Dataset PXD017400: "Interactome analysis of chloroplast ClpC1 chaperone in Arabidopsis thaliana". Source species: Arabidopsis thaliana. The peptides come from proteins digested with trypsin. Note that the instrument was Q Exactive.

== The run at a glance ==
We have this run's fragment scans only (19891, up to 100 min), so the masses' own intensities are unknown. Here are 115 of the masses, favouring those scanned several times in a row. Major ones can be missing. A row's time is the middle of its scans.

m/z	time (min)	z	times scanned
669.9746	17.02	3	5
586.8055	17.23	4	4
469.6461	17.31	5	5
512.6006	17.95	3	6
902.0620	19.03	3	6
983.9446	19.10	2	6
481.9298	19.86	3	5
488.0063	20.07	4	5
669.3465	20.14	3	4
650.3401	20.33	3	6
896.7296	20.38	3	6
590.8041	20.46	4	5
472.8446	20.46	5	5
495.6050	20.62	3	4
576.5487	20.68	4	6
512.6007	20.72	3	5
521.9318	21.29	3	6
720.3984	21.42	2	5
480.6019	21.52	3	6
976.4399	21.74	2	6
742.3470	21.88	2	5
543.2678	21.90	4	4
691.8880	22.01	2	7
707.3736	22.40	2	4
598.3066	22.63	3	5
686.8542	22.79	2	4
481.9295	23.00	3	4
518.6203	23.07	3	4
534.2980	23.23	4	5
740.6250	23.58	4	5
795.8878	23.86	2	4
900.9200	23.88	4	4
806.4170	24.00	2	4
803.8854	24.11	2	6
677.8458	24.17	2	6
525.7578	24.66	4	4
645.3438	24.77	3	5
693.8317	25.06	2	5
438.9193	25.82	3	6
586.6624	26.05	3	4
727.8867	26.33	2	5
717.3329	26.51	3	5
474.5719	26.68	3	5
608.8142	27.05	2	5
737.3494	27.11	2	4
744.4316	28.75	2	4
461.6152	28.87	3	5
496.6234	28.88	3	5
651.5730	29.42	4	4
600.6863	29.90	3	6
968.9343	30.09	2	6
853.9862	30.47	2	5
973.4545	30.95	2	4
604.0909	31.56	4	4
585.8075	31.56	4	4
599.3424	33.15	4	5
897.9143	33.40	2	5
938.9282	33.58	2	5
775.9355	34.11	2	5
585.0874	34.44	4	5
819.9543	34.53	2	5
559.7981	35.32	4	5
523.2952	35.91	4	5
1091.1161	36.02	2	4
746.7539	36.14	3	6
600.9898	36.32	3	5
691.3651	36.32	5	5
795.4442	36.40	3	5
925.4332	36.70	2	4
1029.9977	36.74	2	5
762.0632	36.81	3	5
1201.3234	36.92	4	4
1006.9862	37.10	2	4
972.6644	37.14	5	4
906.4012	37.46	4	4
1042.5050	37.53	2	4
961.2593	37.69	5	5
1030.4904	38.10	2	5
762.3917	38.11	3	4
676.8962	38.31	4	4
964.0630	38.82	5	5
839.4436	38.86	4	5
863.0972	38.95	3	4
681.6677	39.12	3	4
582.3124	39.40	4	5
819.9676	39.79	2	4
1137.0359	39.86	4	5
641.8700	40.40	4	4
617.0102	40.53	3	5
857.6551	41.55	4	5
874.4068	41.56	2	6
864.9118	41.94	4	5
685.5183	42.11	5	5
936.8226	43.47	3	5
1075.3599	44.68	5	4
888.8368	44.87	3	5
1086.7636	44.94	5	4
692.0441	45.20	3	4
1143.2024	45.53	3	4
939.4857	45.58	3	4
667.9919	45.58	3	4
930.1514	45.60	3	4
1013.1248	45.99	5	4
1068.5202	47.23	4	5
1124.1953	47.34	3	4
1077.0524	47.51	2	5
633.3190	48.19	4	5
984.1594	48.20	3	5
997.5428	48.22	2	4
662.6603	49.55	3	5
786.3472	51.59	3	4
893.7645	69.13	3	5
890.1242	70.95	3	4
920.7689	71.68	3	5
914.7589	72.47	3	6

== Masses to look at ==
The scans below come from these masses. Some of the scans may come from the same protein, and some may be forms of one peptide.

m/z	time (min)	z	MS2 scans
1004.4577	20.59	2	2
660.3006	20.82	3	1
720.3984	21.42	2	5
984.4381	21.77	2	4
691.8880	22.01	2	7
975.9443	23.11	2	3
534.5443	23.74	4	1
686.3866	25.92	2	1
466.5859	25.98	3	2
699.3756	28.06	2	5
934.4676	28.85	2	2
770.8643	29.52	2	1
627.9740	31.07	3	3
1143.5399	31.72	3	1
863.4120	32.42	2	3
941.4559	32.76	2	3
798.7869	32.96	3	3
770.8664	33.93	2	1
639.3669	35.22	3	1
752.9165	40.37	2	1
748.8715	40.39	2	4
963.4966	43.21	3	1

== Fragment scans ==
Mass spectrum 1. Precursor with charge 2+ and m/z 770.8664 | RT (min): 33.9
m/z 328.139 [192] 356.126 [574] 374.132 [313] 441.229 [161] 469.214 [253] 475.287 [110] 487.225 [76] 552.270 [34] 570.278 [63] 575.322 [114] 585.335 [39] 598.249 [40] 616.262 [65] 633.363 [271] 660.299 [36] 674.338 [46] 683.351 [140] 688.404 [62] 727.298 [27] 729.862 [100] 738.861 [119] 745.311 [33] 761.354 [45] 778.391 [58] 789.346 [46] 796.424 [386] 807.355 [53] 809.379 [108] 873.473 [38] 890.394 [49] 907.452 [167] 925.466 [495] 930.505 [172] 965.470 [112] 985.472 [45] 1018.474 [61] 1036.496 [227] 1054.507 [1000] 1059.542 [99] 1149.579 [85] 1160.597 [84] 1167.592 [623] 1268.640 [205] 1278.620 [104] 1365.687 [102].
Fragment assignments:
- 475.287: y4+
- 633.363: y6+
- 796.424: y7+
- 925.466: y8+
- 1054.507: y9+
- 1167.592: y10+
- 1268.640: y11+
- 1365.687: y12+
- 683.351: y12++
- 374.132: b3+
- 487.225: b4+
- 616.262: b5+
- 745.311: b6+
- 907.452: y8-H2O+
- 1036.496: y9-H2O+
- 1149.579: y10-H2O+
- 674.338: y12-H2O++
- 356.126: b3-H2O+
- 469.214: b4-H2O+
- 552.270: b5-CH4SO+
- 598.249: b5-H2O+
- 727.298: b6-H2O+
- 570.278: int(PTLEE)
Shortlist:
* (fo)-M(ox)PTLEEYGTNLTK: highly likely

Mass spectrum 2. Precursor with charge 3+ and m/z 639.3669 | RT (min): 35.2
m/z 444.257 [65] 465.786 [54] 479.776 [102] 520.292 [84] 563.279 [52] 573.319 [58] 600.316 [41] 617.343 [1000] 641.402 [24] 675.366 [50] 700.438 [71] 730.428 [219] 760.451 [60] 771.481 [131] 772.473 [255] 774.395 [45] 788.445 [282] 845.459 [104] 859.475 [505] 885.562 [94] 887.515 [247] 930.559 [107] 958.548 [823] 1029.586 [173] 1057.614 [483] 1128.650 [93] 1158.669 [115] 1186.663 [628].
Fragment assignments:
- 520.292: y4+
- 617.343: y5+
- 730.428: y6+
- 859.475: y7+
- 1029.586: y9+
- 1128.650: y10+
- 845.459: y16++
- 788.445: b8+
- 887.515: b9+
- 444.257: b9++
- 958.548: b10+
- 479.776: b10++
- 1057.614: b11+
- 1186.663: b12+
- 600.316: y5-NH3+
- 760.451: a8+
- 930.559: a10+
- 1158.669: a12+
Shortlist:
* IIGRGSGFVAVEIPFTPR: highly likely

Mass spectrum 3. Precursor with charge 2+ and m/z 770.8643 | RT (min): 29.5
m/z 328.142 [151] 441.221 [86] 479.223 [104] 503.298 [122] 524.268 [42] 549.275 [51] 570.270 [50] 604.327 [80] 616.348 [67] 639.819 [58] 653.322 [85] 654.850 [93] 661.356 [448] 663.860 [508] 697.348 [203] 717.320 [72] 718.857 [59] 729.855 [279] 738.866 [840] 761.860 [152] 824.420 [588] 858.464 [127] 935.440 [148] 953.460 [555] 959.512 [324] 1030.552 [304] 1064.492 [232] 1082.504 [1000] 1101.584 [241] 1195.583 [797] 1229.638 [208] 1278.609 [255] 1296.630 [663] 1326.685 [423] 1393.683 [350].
Fragment assignments:
- 604.327: y5+
- 661.356: y6+
- 824.420: y7+
- 953.460: y8+
- 1082.504: y9+
- 1195.583: y10+
- 1296.630: y11+
- 1393.683: y12+
- 697.348: y12++
- 717.320: b6+
- 935.440: y8-H2O+
- 1064.492: y9-H2O+
- 1278.609: y11-H2O+
- 639.819: y11-H2O++
- 441.221: b4-H2O+
- 570.270: b5-H2O+
- 738.866: p-CH4SO++
- 761.860: p-H2O++
Shortlist:
* M(ox)PTLEEYGT(fo)NLTK: about even
* M(ox)PTLEEYGTNLT(fo)K: about even
The site of the modification is ambiguous.

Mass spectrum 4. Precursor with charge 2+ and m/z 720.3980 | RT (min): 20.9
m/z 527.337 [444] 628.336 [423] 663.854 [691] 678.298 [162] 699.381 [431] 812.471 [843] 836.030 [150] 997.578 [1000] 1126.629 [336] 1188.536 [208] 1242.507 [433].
Fragment assignments:
- 527.337: y5+
- 699.381: y6+
- 812.471: y7+
- 997.578: y9+
- 1126.629: y10+
- 663.854: y12++
- 628.336: b6+
Shortlist:
* LAEEGKLD(cam)PVVGR: highly likely

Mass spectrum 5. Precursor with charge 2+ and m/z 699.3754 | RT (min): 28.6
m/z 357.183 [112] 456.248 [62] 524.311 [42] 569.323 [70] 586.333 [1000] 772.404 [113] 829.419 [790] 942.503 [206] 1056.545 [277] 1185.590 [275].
Fragment assignments:
- 586.333: y5+
- 772.404: y7+
- 829.419: y8+
- 942.503: y9+
- 1056.545: y10+
- 1185.590: y11+
- 456.248: b4+
Shortlist:
* VLENLGADPSNIR: almost certain

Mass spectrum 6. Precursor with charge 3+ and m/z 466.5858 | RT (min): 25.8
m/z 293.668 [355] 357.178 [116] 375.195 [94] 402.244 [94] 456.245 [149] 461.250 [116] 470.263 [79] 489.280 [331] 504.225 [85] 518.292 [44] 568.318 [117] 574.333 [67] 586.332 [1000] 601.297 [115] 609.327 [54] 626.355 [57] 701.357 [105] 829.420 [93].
The same neutral mass as scan 5, at another charge, but 3 min earlier. The peaks in common include scan 5's b4+, y5+ and y8+.
Fragment assignments:
- 402.244: y3+
- 489.280: y4+
- 586.332: y5+
- 293.668: y5++
- 701.357: y6+
- 829.420: y8+
- 456.245: b4+
- 626.355: b6+
- 568.318: y5-H2O+
- 609.327: b6-NH3+
- 357.178: int(LEN)
- 470.263: int(LENL)
Shortlist:
* VLENLGADPSNIR: almost certain

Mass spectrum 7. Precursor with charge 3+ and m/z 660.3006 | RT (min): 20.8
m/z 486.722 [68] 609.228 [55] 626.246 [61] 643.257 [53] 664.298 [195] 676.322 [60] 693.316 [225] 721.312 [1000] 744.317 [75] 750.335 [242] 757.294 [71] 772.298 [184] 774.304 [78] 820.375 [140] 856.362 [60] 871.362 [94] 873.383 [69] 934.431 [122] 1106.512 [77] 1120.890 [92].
Fragment assignments:
- 664.298: y7+
- 721.312: y8+
- 820.375: y9+
- 934.431: y10+
- 1106.512: y12+
- 774.304: b7+
- 873.383: b8+
- 757.294: b7-NH3+
- 856.362: b8-NH3+
Shortlist:
* MVGENNEVTANVGGGS(fo)SSNK: less likely
* MVGENNEVTANVGGGSS(fo)SNK: less likely
* MVGENNEVTANVGGGSSS(fo)NK: less likely
The site of the modification is ambiguous.

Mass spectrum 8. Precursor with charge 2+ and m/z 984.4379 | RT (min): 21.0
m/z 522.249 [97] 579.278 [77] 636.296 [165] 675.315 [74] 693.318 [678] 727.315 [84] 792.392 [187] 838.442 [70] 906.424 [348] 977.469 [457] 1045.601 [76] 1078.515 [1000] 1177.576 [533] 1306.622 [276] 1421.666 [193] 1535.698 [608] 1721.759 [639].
Fragment assignments:
- 522.249: y5+
- 579.278: y6+
- 636.296: y7+
- 693.318: y8+
- 792.392: y9+
- 906.424: y10+
- 977.469: y11+
- 1078.515: y12+
- 1177.576: y13+
- 1306.622: y14+
- 1421.666: y15+
- 1535.698: y16+
- 1721.759: y18+
- 675.315: y8-H2O+
Shortlist:
* M(ox)VGENN(deam)EVTANVGGGSSSNK: highly likely
* M(ox)VGEN(deam)NEVTANVGGGSSSNK: less likely
The site of the modification is ambiguous.

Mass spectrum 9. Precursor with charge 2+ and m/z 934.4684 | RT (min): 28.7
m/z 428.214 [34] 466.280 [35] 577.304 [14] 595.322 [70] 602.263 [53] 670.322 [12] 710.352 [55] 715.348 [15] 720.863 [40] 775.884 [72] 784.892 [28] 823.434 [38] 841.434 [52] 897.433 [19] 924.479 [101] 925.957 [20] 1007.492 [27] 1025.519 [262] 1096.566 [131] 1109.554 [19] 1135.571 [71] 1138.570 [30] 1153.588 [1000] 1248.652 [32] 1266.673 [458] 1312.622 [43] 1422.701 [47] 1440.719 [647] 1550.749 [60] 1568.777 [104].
Fragment assignments:
- 466.280: y3+
- 595.322: y4+
- 710.352: y5+
- 823.434: y6+
- 924.479: y7+
- 1025.519: y8+
- 1096.566: y9+
- 1153.588: y10+
- 577.304: y10++
- 1266.673: y11+
- 1440.719: y12+
- 720.863: y12++
- 1568.777: y13+
- 784.892: y13++
- 841.434: y14++
- 428.214: b4+
- 602.263: b5+
- 715.348: b6+
- 1135.571: y10-H2O+
- 1248.652: y11-H2O+
- 1422.701: y12-H2O+
- 775.884: y13-H2O++
- 925.957: p-NH3++
Shortlist:
* GELQC(pam)IGATTLDEYRK: about even
* GELQC(pam)IGATTIDEYRK: about even
Leucine and isoleucine cannot be told apart here.

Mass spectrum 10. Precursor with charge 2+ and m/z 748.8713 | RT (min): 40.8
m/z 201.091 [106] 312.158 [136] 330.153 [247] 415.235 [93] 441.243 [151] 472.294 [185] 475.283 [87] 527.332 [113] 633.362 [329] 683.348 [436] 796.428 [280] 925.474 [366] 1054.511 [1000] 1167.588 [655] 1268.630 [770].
Relative to scan 1, this peptide measures about 43.99 Da lighter. The peaks in common include that scan's y4+, y6+, y7+, y8+, y9+, y10+, y11+ and y12++.
Fragment assignments:
- 475.283: y4+
- 633.362: y6+
- 796.428: y7+
- 925.474: y8+
- 1054.511: y9+
- 1167.588: y10+
- 1268.630: y11+
- 683.348: y12++
- 330.153: b3+
Shortlist:
* MPTLEEYGTNLTK: almost certain

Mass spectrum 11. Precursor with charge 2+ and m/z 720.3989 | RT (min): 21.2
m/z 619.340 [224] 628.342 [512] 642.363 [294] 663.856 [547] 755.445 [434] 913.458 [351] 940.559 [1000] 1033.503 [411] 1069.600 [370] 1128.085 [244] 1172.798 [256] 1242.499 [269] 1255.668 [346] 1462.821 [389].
Fragment assignments:
- 642.363: y6+
- 755.445: y7+
- 940.559: y9+
- 1069.600: y10+
- 1255.668: y11+
- 628.342: y11++
- 663.856: y12++
- 913.458: b8+
- 619.340: y11-H2O++
Shortlist:
* LAE(cam)EGKLDPVVGR: more likely than not

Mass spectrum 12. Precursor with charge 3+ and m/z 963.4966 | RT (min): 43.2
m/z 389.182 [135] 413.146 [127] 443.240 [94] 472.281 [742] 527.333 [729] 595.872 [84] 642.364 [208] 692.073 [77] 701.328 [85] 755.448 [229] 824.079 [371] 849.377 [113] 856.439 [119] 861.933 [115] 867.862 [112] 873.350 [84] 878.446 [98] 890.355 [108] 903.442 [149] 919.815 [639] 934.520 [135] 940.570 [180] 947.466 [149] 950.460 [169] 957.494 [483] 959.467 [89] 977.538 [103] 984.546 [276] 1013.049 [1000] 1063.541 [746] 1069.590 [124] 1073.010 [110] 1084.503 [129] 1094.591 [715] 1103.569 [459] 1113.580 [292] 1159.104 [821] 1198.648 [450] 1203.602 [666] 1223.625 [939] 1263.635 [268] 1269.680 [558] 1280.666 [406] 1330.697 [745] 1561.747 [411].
Fragment assignments:
- 527.333: y5+
- 642.364: y6+
- 755.448: y7+
- 940.570: y9+
- 1069.590: y10+
- 1198.648: y11+
- 1269.680: y12+
- 984.546: y18++
- 1013.049: y19++
- 1094.591: y20++
- 1159.104: y21++
- 1223.625: y22++
- 1330.697: y24++
- 919.815: y25+++
- 443.240: b4+
- 701.328: b6+
- 957.494: p-H2O+++
Shortlist:
* MPTLEEYGT(fo)NLTKLAEEGKLDPVVGR: about even
* MPTLEEYGTNLT(fo)KLAEEGKLDPVVGR: about even
The site of the modification is ambiguous.

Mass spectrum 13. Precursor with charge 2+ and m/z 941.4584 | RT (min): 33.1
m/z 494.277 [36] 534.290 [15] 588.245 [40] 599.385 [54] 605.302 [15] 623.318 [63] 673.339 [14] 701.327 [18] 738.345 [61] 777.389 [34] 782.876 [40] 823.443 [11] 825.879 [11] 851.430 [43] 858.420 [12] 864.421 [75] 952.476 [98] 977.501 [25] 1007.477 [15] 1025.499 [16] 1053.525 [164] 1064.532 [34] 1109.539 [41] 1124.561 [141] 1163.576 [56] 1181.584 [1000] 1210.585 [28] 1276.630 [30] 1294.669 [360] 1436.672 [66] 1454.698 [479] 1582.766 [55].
Fragment assignments: -
Shortlist: unassigned

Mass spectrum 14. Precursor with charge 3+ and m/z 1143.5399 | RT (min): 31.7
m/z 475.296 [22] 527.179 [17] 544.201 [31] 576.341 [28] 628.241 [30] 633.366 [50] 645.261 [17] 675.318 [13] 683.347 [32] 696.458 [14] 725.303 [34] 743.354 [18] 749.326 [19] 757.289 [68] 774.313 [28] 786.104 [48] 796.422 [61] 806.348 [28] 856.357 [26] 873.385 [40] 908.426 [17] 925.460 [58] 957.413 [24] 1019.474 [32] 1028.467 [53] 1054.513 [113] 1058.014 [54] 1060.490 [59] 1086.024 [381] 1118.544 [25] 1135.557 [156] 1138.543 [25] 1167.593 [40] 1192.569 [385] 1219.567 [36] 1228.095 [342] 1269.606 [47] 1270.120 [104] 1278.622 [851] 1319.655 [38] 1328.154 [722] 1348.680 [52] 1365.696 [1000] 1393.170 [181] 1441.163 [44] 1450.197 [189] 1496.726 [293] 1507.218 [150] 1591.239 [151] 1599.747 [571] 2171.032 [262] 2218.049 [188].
Compared with scan 10, the neutral mass is about 1931.87 Da heavier. Shared peaks include that scan's y6+, y7+, y8+, y9+, y10+ and y12++.
Fragment assignments:
- 475.296: y4+
- 576.341: y5+
- 633.366: y6+
- 796.422: y7+
- 925.460: y8+
- 1054.513: y9+
- 1167.593: y10+
- 1365.696: y12+
- 683.347: y12++
- 1496.726: y13+
- 2171.032: y21+
- 1086.024: y21++
- 1135.557: y22++
- 1192.569: y23++
- 1228.095: y24++
- 1278.622: y25++
- 1328.154: y26++
- 1599.747: y31++
- 645.261: b6+
- 774.313: b7+
- 873.385: b8+
- 1591.239: b31++
- 908.426: y8-NH3+
- 1348.680: y12-NH3+
- 1219.567: y24-NH3++
- 1269.606: y25-H2O++
- 1270.120: y25-NH3++
- 1319.655: y26-NH3++
- 1441.163: y28-NH3++
- 628.241: b6-NH3+
- 757.289: b7-NH3+
- 856.357: b8-NH3+
- 957.413: b9-NH3+
Shortlist:
* MVGENNEVTANVGGGSSSNKMPTLEEYGTNLTK: almost certain

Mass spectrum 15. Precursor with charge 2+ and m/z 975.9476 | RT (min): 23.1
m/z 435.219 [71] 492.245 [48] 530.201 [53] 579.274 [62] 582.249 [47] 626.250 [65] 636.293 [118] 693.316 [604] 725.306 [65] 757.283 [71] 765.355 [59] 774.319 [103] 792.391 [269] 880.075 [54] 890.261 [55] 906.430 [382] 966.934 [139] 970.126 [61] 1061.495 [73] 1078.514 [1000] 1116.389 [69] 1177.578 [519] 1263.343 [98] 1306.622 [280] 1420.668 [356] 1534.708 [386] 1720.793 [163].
Against scan 8, this peptide measures about 16.98 Da lighter. Recurring here: scan 8's y6+, y7+, y8+, y9+, y10+, y12+, y13+ and y14+.
Fragment assignments:
- 435.219: y4+
- 579.274: y6+
- 636.293: y7+
- 693.316: y8+
- 792.391: y9+
- 906.430: y10+
- 1078.514: y12+
- 1177.578: y13+
- 1306.622: y14+
- 1420.668: y15+
- 1534.708: y16+
- 1720.793: y18+
- 774.319: b7+
- 1061.495: y12-NH3+
- 757.283: b7-NH3+
- 966.934: p-H2O++
Shortlist:
* MVGENNEVTANVGGGSSSNK: almost certain

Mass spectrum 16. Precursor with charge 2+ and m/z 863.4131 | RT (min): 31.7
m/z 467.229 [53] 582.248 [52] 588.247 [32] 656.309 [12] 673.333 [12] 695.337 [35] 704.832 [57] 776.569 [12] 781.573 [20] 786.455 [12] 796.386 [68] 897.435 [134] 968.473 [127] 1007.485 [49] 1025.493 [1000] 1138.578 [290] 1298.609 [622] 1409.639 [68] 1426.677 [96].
Fragment assignments:
- 467.229: y3+
- 582.248: y4+
- 695.337: y5+
- 796.386: y6+
- 897.435: y7+
- 968.473: y8+
- 1025.493: y9+
- 1138.578: y10+
- 1298.609: y11+
- 1426.677: y12+
- 588.247: b5+
- 1007.485: y9-H2O+
- 1409.639: y12-NH3+
- 704.832: y12-H2O++
Shortlist:
* GELQC(cam)IGATTLDEYR: about even
* GELQC(cam)IGATTIDEYR: about even
Leucine and isoleucine cannot be told apart here.

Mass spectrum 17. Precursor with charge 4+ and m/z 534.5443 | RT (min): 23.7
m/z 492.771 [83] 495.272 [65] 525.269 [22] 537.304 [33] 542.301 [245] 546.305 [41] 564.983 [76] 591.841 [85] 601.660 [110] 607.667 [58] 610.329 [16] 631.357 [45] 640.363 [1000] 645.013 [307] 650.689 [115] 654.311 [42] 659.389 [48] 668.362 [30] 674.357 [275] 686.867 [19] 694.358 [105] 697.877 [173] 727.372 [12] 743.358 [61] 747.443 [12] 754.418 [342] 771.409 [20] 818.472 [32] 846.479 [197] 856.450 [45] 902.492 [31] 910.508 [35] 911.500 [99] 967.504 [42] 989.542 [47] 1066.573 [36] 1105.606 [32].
Fragment assignments:
- 771.409: y6+
- 492.771: y8++
- 542.301: y9++
- 591.841: y10++
- 640.363: y11++
- 697.877: y12++
- 754.418: y13++
- 818.472: y14++
- 564.983: y15+++
- 911.500: y16++
- 856.450: b8+
- 967.504: y8-NH3+
- 1066.573: y9-NH3+
- 631.357: y11-H2O++
- 902.492: y16-H2O++
- 610.329: b6-H2O+
- 674.357: b13-NH3++
Shortlist:
* LAEEGKLDPVVGRQPQ(deam)IER: about even
* LAEEGKLDPVVGRQ(deam)PQIER: about even
The site of the modification is ambiguous.

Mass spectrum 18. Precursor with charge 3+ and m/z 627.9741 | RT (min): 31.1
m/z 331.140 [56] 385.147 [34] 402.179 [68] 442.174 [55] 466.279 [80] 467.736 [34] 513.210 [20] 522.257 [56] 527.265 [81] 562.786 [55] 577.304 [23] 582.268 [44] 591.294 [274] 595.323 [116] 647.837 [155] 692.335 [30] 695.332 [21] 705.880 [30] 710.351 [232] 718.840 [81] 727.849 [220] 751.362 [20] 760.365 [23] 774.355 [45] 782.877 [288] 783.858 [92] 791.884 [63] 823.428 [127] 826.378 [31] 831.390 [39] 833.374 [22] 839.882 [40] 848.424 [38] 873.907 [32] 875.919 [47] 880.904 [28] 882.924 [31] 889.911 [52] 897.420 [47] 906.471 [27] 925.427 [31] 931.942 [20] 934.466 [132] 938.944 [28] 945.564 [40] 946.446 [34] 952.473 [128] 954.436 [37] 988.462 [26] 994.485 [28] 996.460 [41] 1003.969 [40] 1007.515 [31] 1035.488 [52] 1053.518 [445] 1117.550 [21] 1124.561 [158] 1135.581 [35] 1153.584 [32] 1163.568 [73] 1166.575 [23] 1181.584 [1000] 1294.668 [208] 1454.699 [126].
Fragment assignments:
- 466.279: y3+
- 595.323: y4+
- 710.351: y5+
- 823.428: y6+
- 952.473: y7+
- 1053.518: y8+
- 527.265: y8++
- 1124.561: y9+
- 562.786: y9++
- 1181.584: y10+
- 591.294: y10++
- 1294.668: y11+
- 647.837: y11++
- 1454.699: y12+
- 727.849: y12++
- 791.884: y13++
- 848.424: y14++
- 577.304: y4-H2O+
- 692.335: y5-H2O+
- 934.466: y7-H2O+
- 467.736: y7-H2O++
- 1163.568: y10-H2O+
- 718.840: y12-H2O++
- 782.877: y13-H2O++
- 402.179: int(LQC(cam))
Shortlist:
* GELQC(cam)IGATT(fo)LDEYRK: about even
* GELQC(cam)IGATT(fo)IDEYRK: about even
Leucine and isoleucine cannot be told apart here.

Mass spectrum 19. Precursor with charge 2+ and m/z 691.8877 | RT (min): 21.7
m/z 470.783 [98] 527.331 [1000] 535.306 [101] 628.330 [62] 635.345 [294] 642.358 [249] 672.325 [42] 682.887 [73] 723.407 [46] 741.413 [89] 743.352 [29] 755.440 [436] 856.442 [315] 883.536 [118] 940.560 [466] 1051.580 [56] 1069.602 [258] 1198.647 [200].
Compared with scan 4, this peptide measures about 57.02 Da lighter. The peaks in common include scan 4's b6+ and y5+. Shifted by that mass, divided by the ion's charge: that scan's y6+ to 642.358, y7+ to 755.440, y9+ to 940.560, y10+ to 1069.602, y12++ to 635.345.
Fragment assignments:
- 527.331: y5+
- 642.358: y6+
- 755.440: y7+
- 883.536: y8+
- 940.560: y9+
- 470.783: y9++
- 1069.602: y10+
- 535.306: y10++
- 1198.647: y11+
- 635.345: y12++
- 628.330: b6+
- 741.413: b7+
- 856.442: b8+
- 723.407: b7-H2O+
- 682.887: p-H2O++
Shortlist:
* LAEEGKLDPVVGR: almost certain

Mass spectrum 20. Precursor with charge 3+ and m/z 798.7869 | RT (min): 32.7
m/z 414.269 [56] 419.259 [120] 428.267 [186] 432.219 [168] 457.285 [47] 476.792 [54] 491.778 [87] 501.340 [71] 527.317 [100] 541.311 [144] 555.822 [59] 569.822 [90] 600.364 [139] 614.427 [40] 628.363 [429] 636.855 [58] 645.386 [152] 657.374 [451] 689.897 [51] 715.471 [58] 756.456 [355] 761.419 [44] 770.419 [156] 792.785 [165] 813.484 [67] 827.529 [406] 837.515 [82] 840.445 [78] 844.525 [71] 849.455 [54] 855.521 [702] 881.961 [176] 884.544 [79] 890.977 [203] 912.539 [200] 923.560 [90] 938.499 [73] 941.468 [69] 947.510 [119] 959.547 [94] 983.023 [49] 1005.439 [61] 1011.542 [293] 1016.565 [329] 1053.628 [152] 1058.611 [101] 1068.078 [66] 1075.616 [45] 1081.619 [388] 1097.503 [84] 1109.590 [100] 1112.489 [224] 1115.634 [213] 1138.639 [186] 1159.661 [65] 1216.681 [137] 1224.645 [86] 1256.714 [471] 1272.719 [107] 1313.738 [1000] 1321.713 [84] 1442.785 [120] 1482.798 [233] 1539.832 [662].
Fragment assignments:
- 501.340: y4+
- 614.427: y5+
- 715.471: y6+
- 844.525: y7+
- 1016.565: y8+
- 1115.634: y9+
- 1216.681: y10+
- 1313.738: y11+
- 657.374: y11++
- 1442.785: y12+
- 1539.832: y13+
- 770.419: y13++
- 628.363: b5+
- 756.456: b6+
- 855.521: b7+
- 428.267: b7++
- 476.792: b8++
- 1081.619: b9+
- 541.311: b9++
- 689.897: b12++
- 840.445: b14++
- 890.977: b15++
- 947.510: b16++
- 1011.542: b17++
- 1068.078: b18++
- 761.419: y13-H2O++
- 837.515: b7-H2O+
- 419.259: b7-H2O++
- 881.961: b15-H2O++
- 938.499: b16-H2O++
- 600.364: a5+
- 827.529: a7+
- 1053.628: a9+
- 792.785: p-H2O+++
Shortlist:
* RFQPVKVPEPTVD(cam)ETIQILK: more likely than not
* RFQPVKVPEPTVDE(cam)TIQILK: less likely
The site of the modification is ambiguous.

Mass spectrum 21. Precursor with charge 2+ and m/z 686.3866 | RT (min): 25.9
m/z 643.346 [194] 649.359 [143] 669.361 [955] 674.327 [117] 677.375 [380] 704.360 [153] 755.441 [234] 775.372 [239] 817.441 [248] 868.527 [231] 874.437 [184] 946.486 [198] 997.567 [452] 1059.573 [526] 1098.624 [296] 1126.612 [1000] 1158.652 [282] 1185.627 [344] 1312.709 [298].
Fragment assignments:
- 704.360: y6+
- 817.441: y7+
- 946.486: y8+
- 1059.573: y9+
- 1158.652: y10+
- 755.441: b6+
- 868.527: b7+
- 997.567: b8+
- 1126.612: b9+
- 1098.624: a9+
- 677.375: p-H2O++
Shortlist:
* (cam)-RVLELSLEEAR: highly likely

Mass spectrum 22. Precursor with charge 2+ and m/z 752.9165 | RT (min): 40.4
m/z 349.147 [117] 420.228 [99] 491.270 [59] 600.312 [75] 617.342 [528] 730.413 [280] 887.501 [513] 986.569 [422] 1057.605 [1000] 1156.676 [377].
Fragment assignments:
- 617.342: y5+
- 1057.605: y9+
- 1156.676: y10+
- 349.147: b4+
- 600.312: y5-NH3+
Shortlist:
* GSGFVVVEIPFTPR: highly likely

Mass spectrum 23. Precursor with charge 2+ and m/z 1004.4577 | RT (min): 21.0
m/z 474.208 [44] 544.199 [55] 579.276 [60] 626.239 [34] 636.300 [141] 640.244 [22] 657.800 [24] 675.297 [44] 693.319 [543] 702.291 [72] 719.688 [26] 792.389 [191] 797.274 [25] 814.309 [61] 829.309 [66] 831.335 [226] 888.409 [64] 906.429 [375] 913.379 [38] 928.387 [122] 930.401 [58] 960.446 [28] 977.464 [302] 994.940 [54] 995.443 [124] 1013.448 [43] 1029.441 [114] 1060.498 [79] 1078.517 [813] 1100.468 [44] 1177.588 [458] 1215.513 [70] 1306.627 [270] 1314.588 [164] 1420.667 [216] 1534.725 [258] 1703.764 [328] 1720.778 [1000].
Fragment assignments:
- 579.276: y6+
- 636.300: y7+
- 693.319: y8+
- 792.389: y9+
- 906.429: y10+
- 977.464: y11+
- 1078.517: y12+
- 1177.588: y13+
- 1306.627: y14+
- 1420.667: y15+
- 1534.725: y16+
- 1720.778: y18+
- 474.208: b4+
- 702.291: b6+
- 831.335: b7+
- 930.401: b8+
- 888.409: y10-H2O+
- 960.446: y11-NH3+
- 1060.498: y12-H2O+
- 1703.764: y18-NH3+
- 814.309: b7-NH3+
- 913.379: b8-NH3+
- 1013.448: b9-H2O+
- 995.443: p-H2O++
Shortlist:
* (cam)-MVGENNEVTANVGGGSSSNK: about even
* M(cam)VGENNEVTANVGGGSSSNK: less likely
The site of the modification is ambiguous.

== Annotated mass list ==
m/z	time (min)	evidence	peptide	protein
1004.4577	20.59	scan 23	(cam)-MVGENNEVTANVGGGSSSNK (only a guess)	CLPC1, if the peptide is right
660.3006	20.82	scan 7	MVGENNEVTANVGGGS(fo)SSNK (only a guess)	CLPC1, if the peptide is right
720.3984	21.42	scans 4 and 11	LAEEGKLD(cam)PVVGR	CLPC1 (or a close relative)
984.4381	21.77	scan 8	M(ox)VGENN(deam)EVTANVGGGSSSNK (site uncertain)	CLPC1
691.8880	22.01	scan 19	LAEEGKLDPVVGR	CLPC1 (or a close relative)
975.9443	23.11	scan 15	MVGENNEVTANVGGGSSSNK	CLPC1
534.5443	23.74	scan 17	LAEEGKLDPVVGRQPQ(deam)IER (site uncertain)	CLPC1 (or a close relative)
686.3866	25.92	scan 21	(cam)-RVLELSLEEAR	CLPC1 (or a close relative)
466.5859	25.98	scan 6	VLENLGADPSNIR	CLPC1 (or a close relative)
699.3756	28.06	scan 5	VLENLGADPSNIR	CLPC1 (or a close relative)
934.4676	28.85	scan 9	GELQC(pam)IGATTLDEYRK (I or L uncertain)	CLPC1 (or a close relative)
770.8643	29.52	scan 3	M(ox)PTLEEYGT(fo)NLTK (site uncertain)	CLPC1 (or a close relative)
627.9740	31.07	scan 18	GELQC(cam)IGATT(fo)LDEYRK (I or L uncertain)	CLPC1 (or a close relative)
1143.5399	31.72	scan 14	MVGENNEVTANVGGGSSSNKMPTLEEYGTNLTK	CLPC1
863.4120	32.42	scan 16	GELQC(cam)IGATTLDEYR (I or L uncertain)	CLPC1 (or a close relative)
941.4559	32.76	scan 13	unlabelled	-
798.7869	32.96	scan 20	RFQPVKVPEPTVD(cam)ETIQILK (uncertain)	CLPC1, if the peptide is right
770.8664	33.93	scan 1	(fo)-M(ox)PTLEEYGTNLTK	CLPC1 (or a close relative)
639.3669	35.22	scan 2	IIGRGSGFVAVEIPFTPR	CLPC1 (or a close relative)
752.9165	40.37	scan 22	GSGFVVVEIPFTPR	a variant or close relative of CLPC1
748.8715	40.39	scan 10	MPTLEEYGTNLTK	CLPC1 (or a close relative)
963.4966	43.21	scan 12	MPTLEEYGT(fo)NLTKLAEEGKLDPVVGR (site uncertain)	CLPC1 (or a close relative)

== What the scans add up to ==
- Scans 1, 2, 3, 4, 5, 6, 8, 9, 10, 12, 14, 15, 16, 17, 18, 19, 21 and 22: 12 peptides of Chaperone protein ClpC1, chloroplastic (CLPC1, Q9FI56) or of its close relatives. Scans 7, 11, 20 and 23 may belong here too.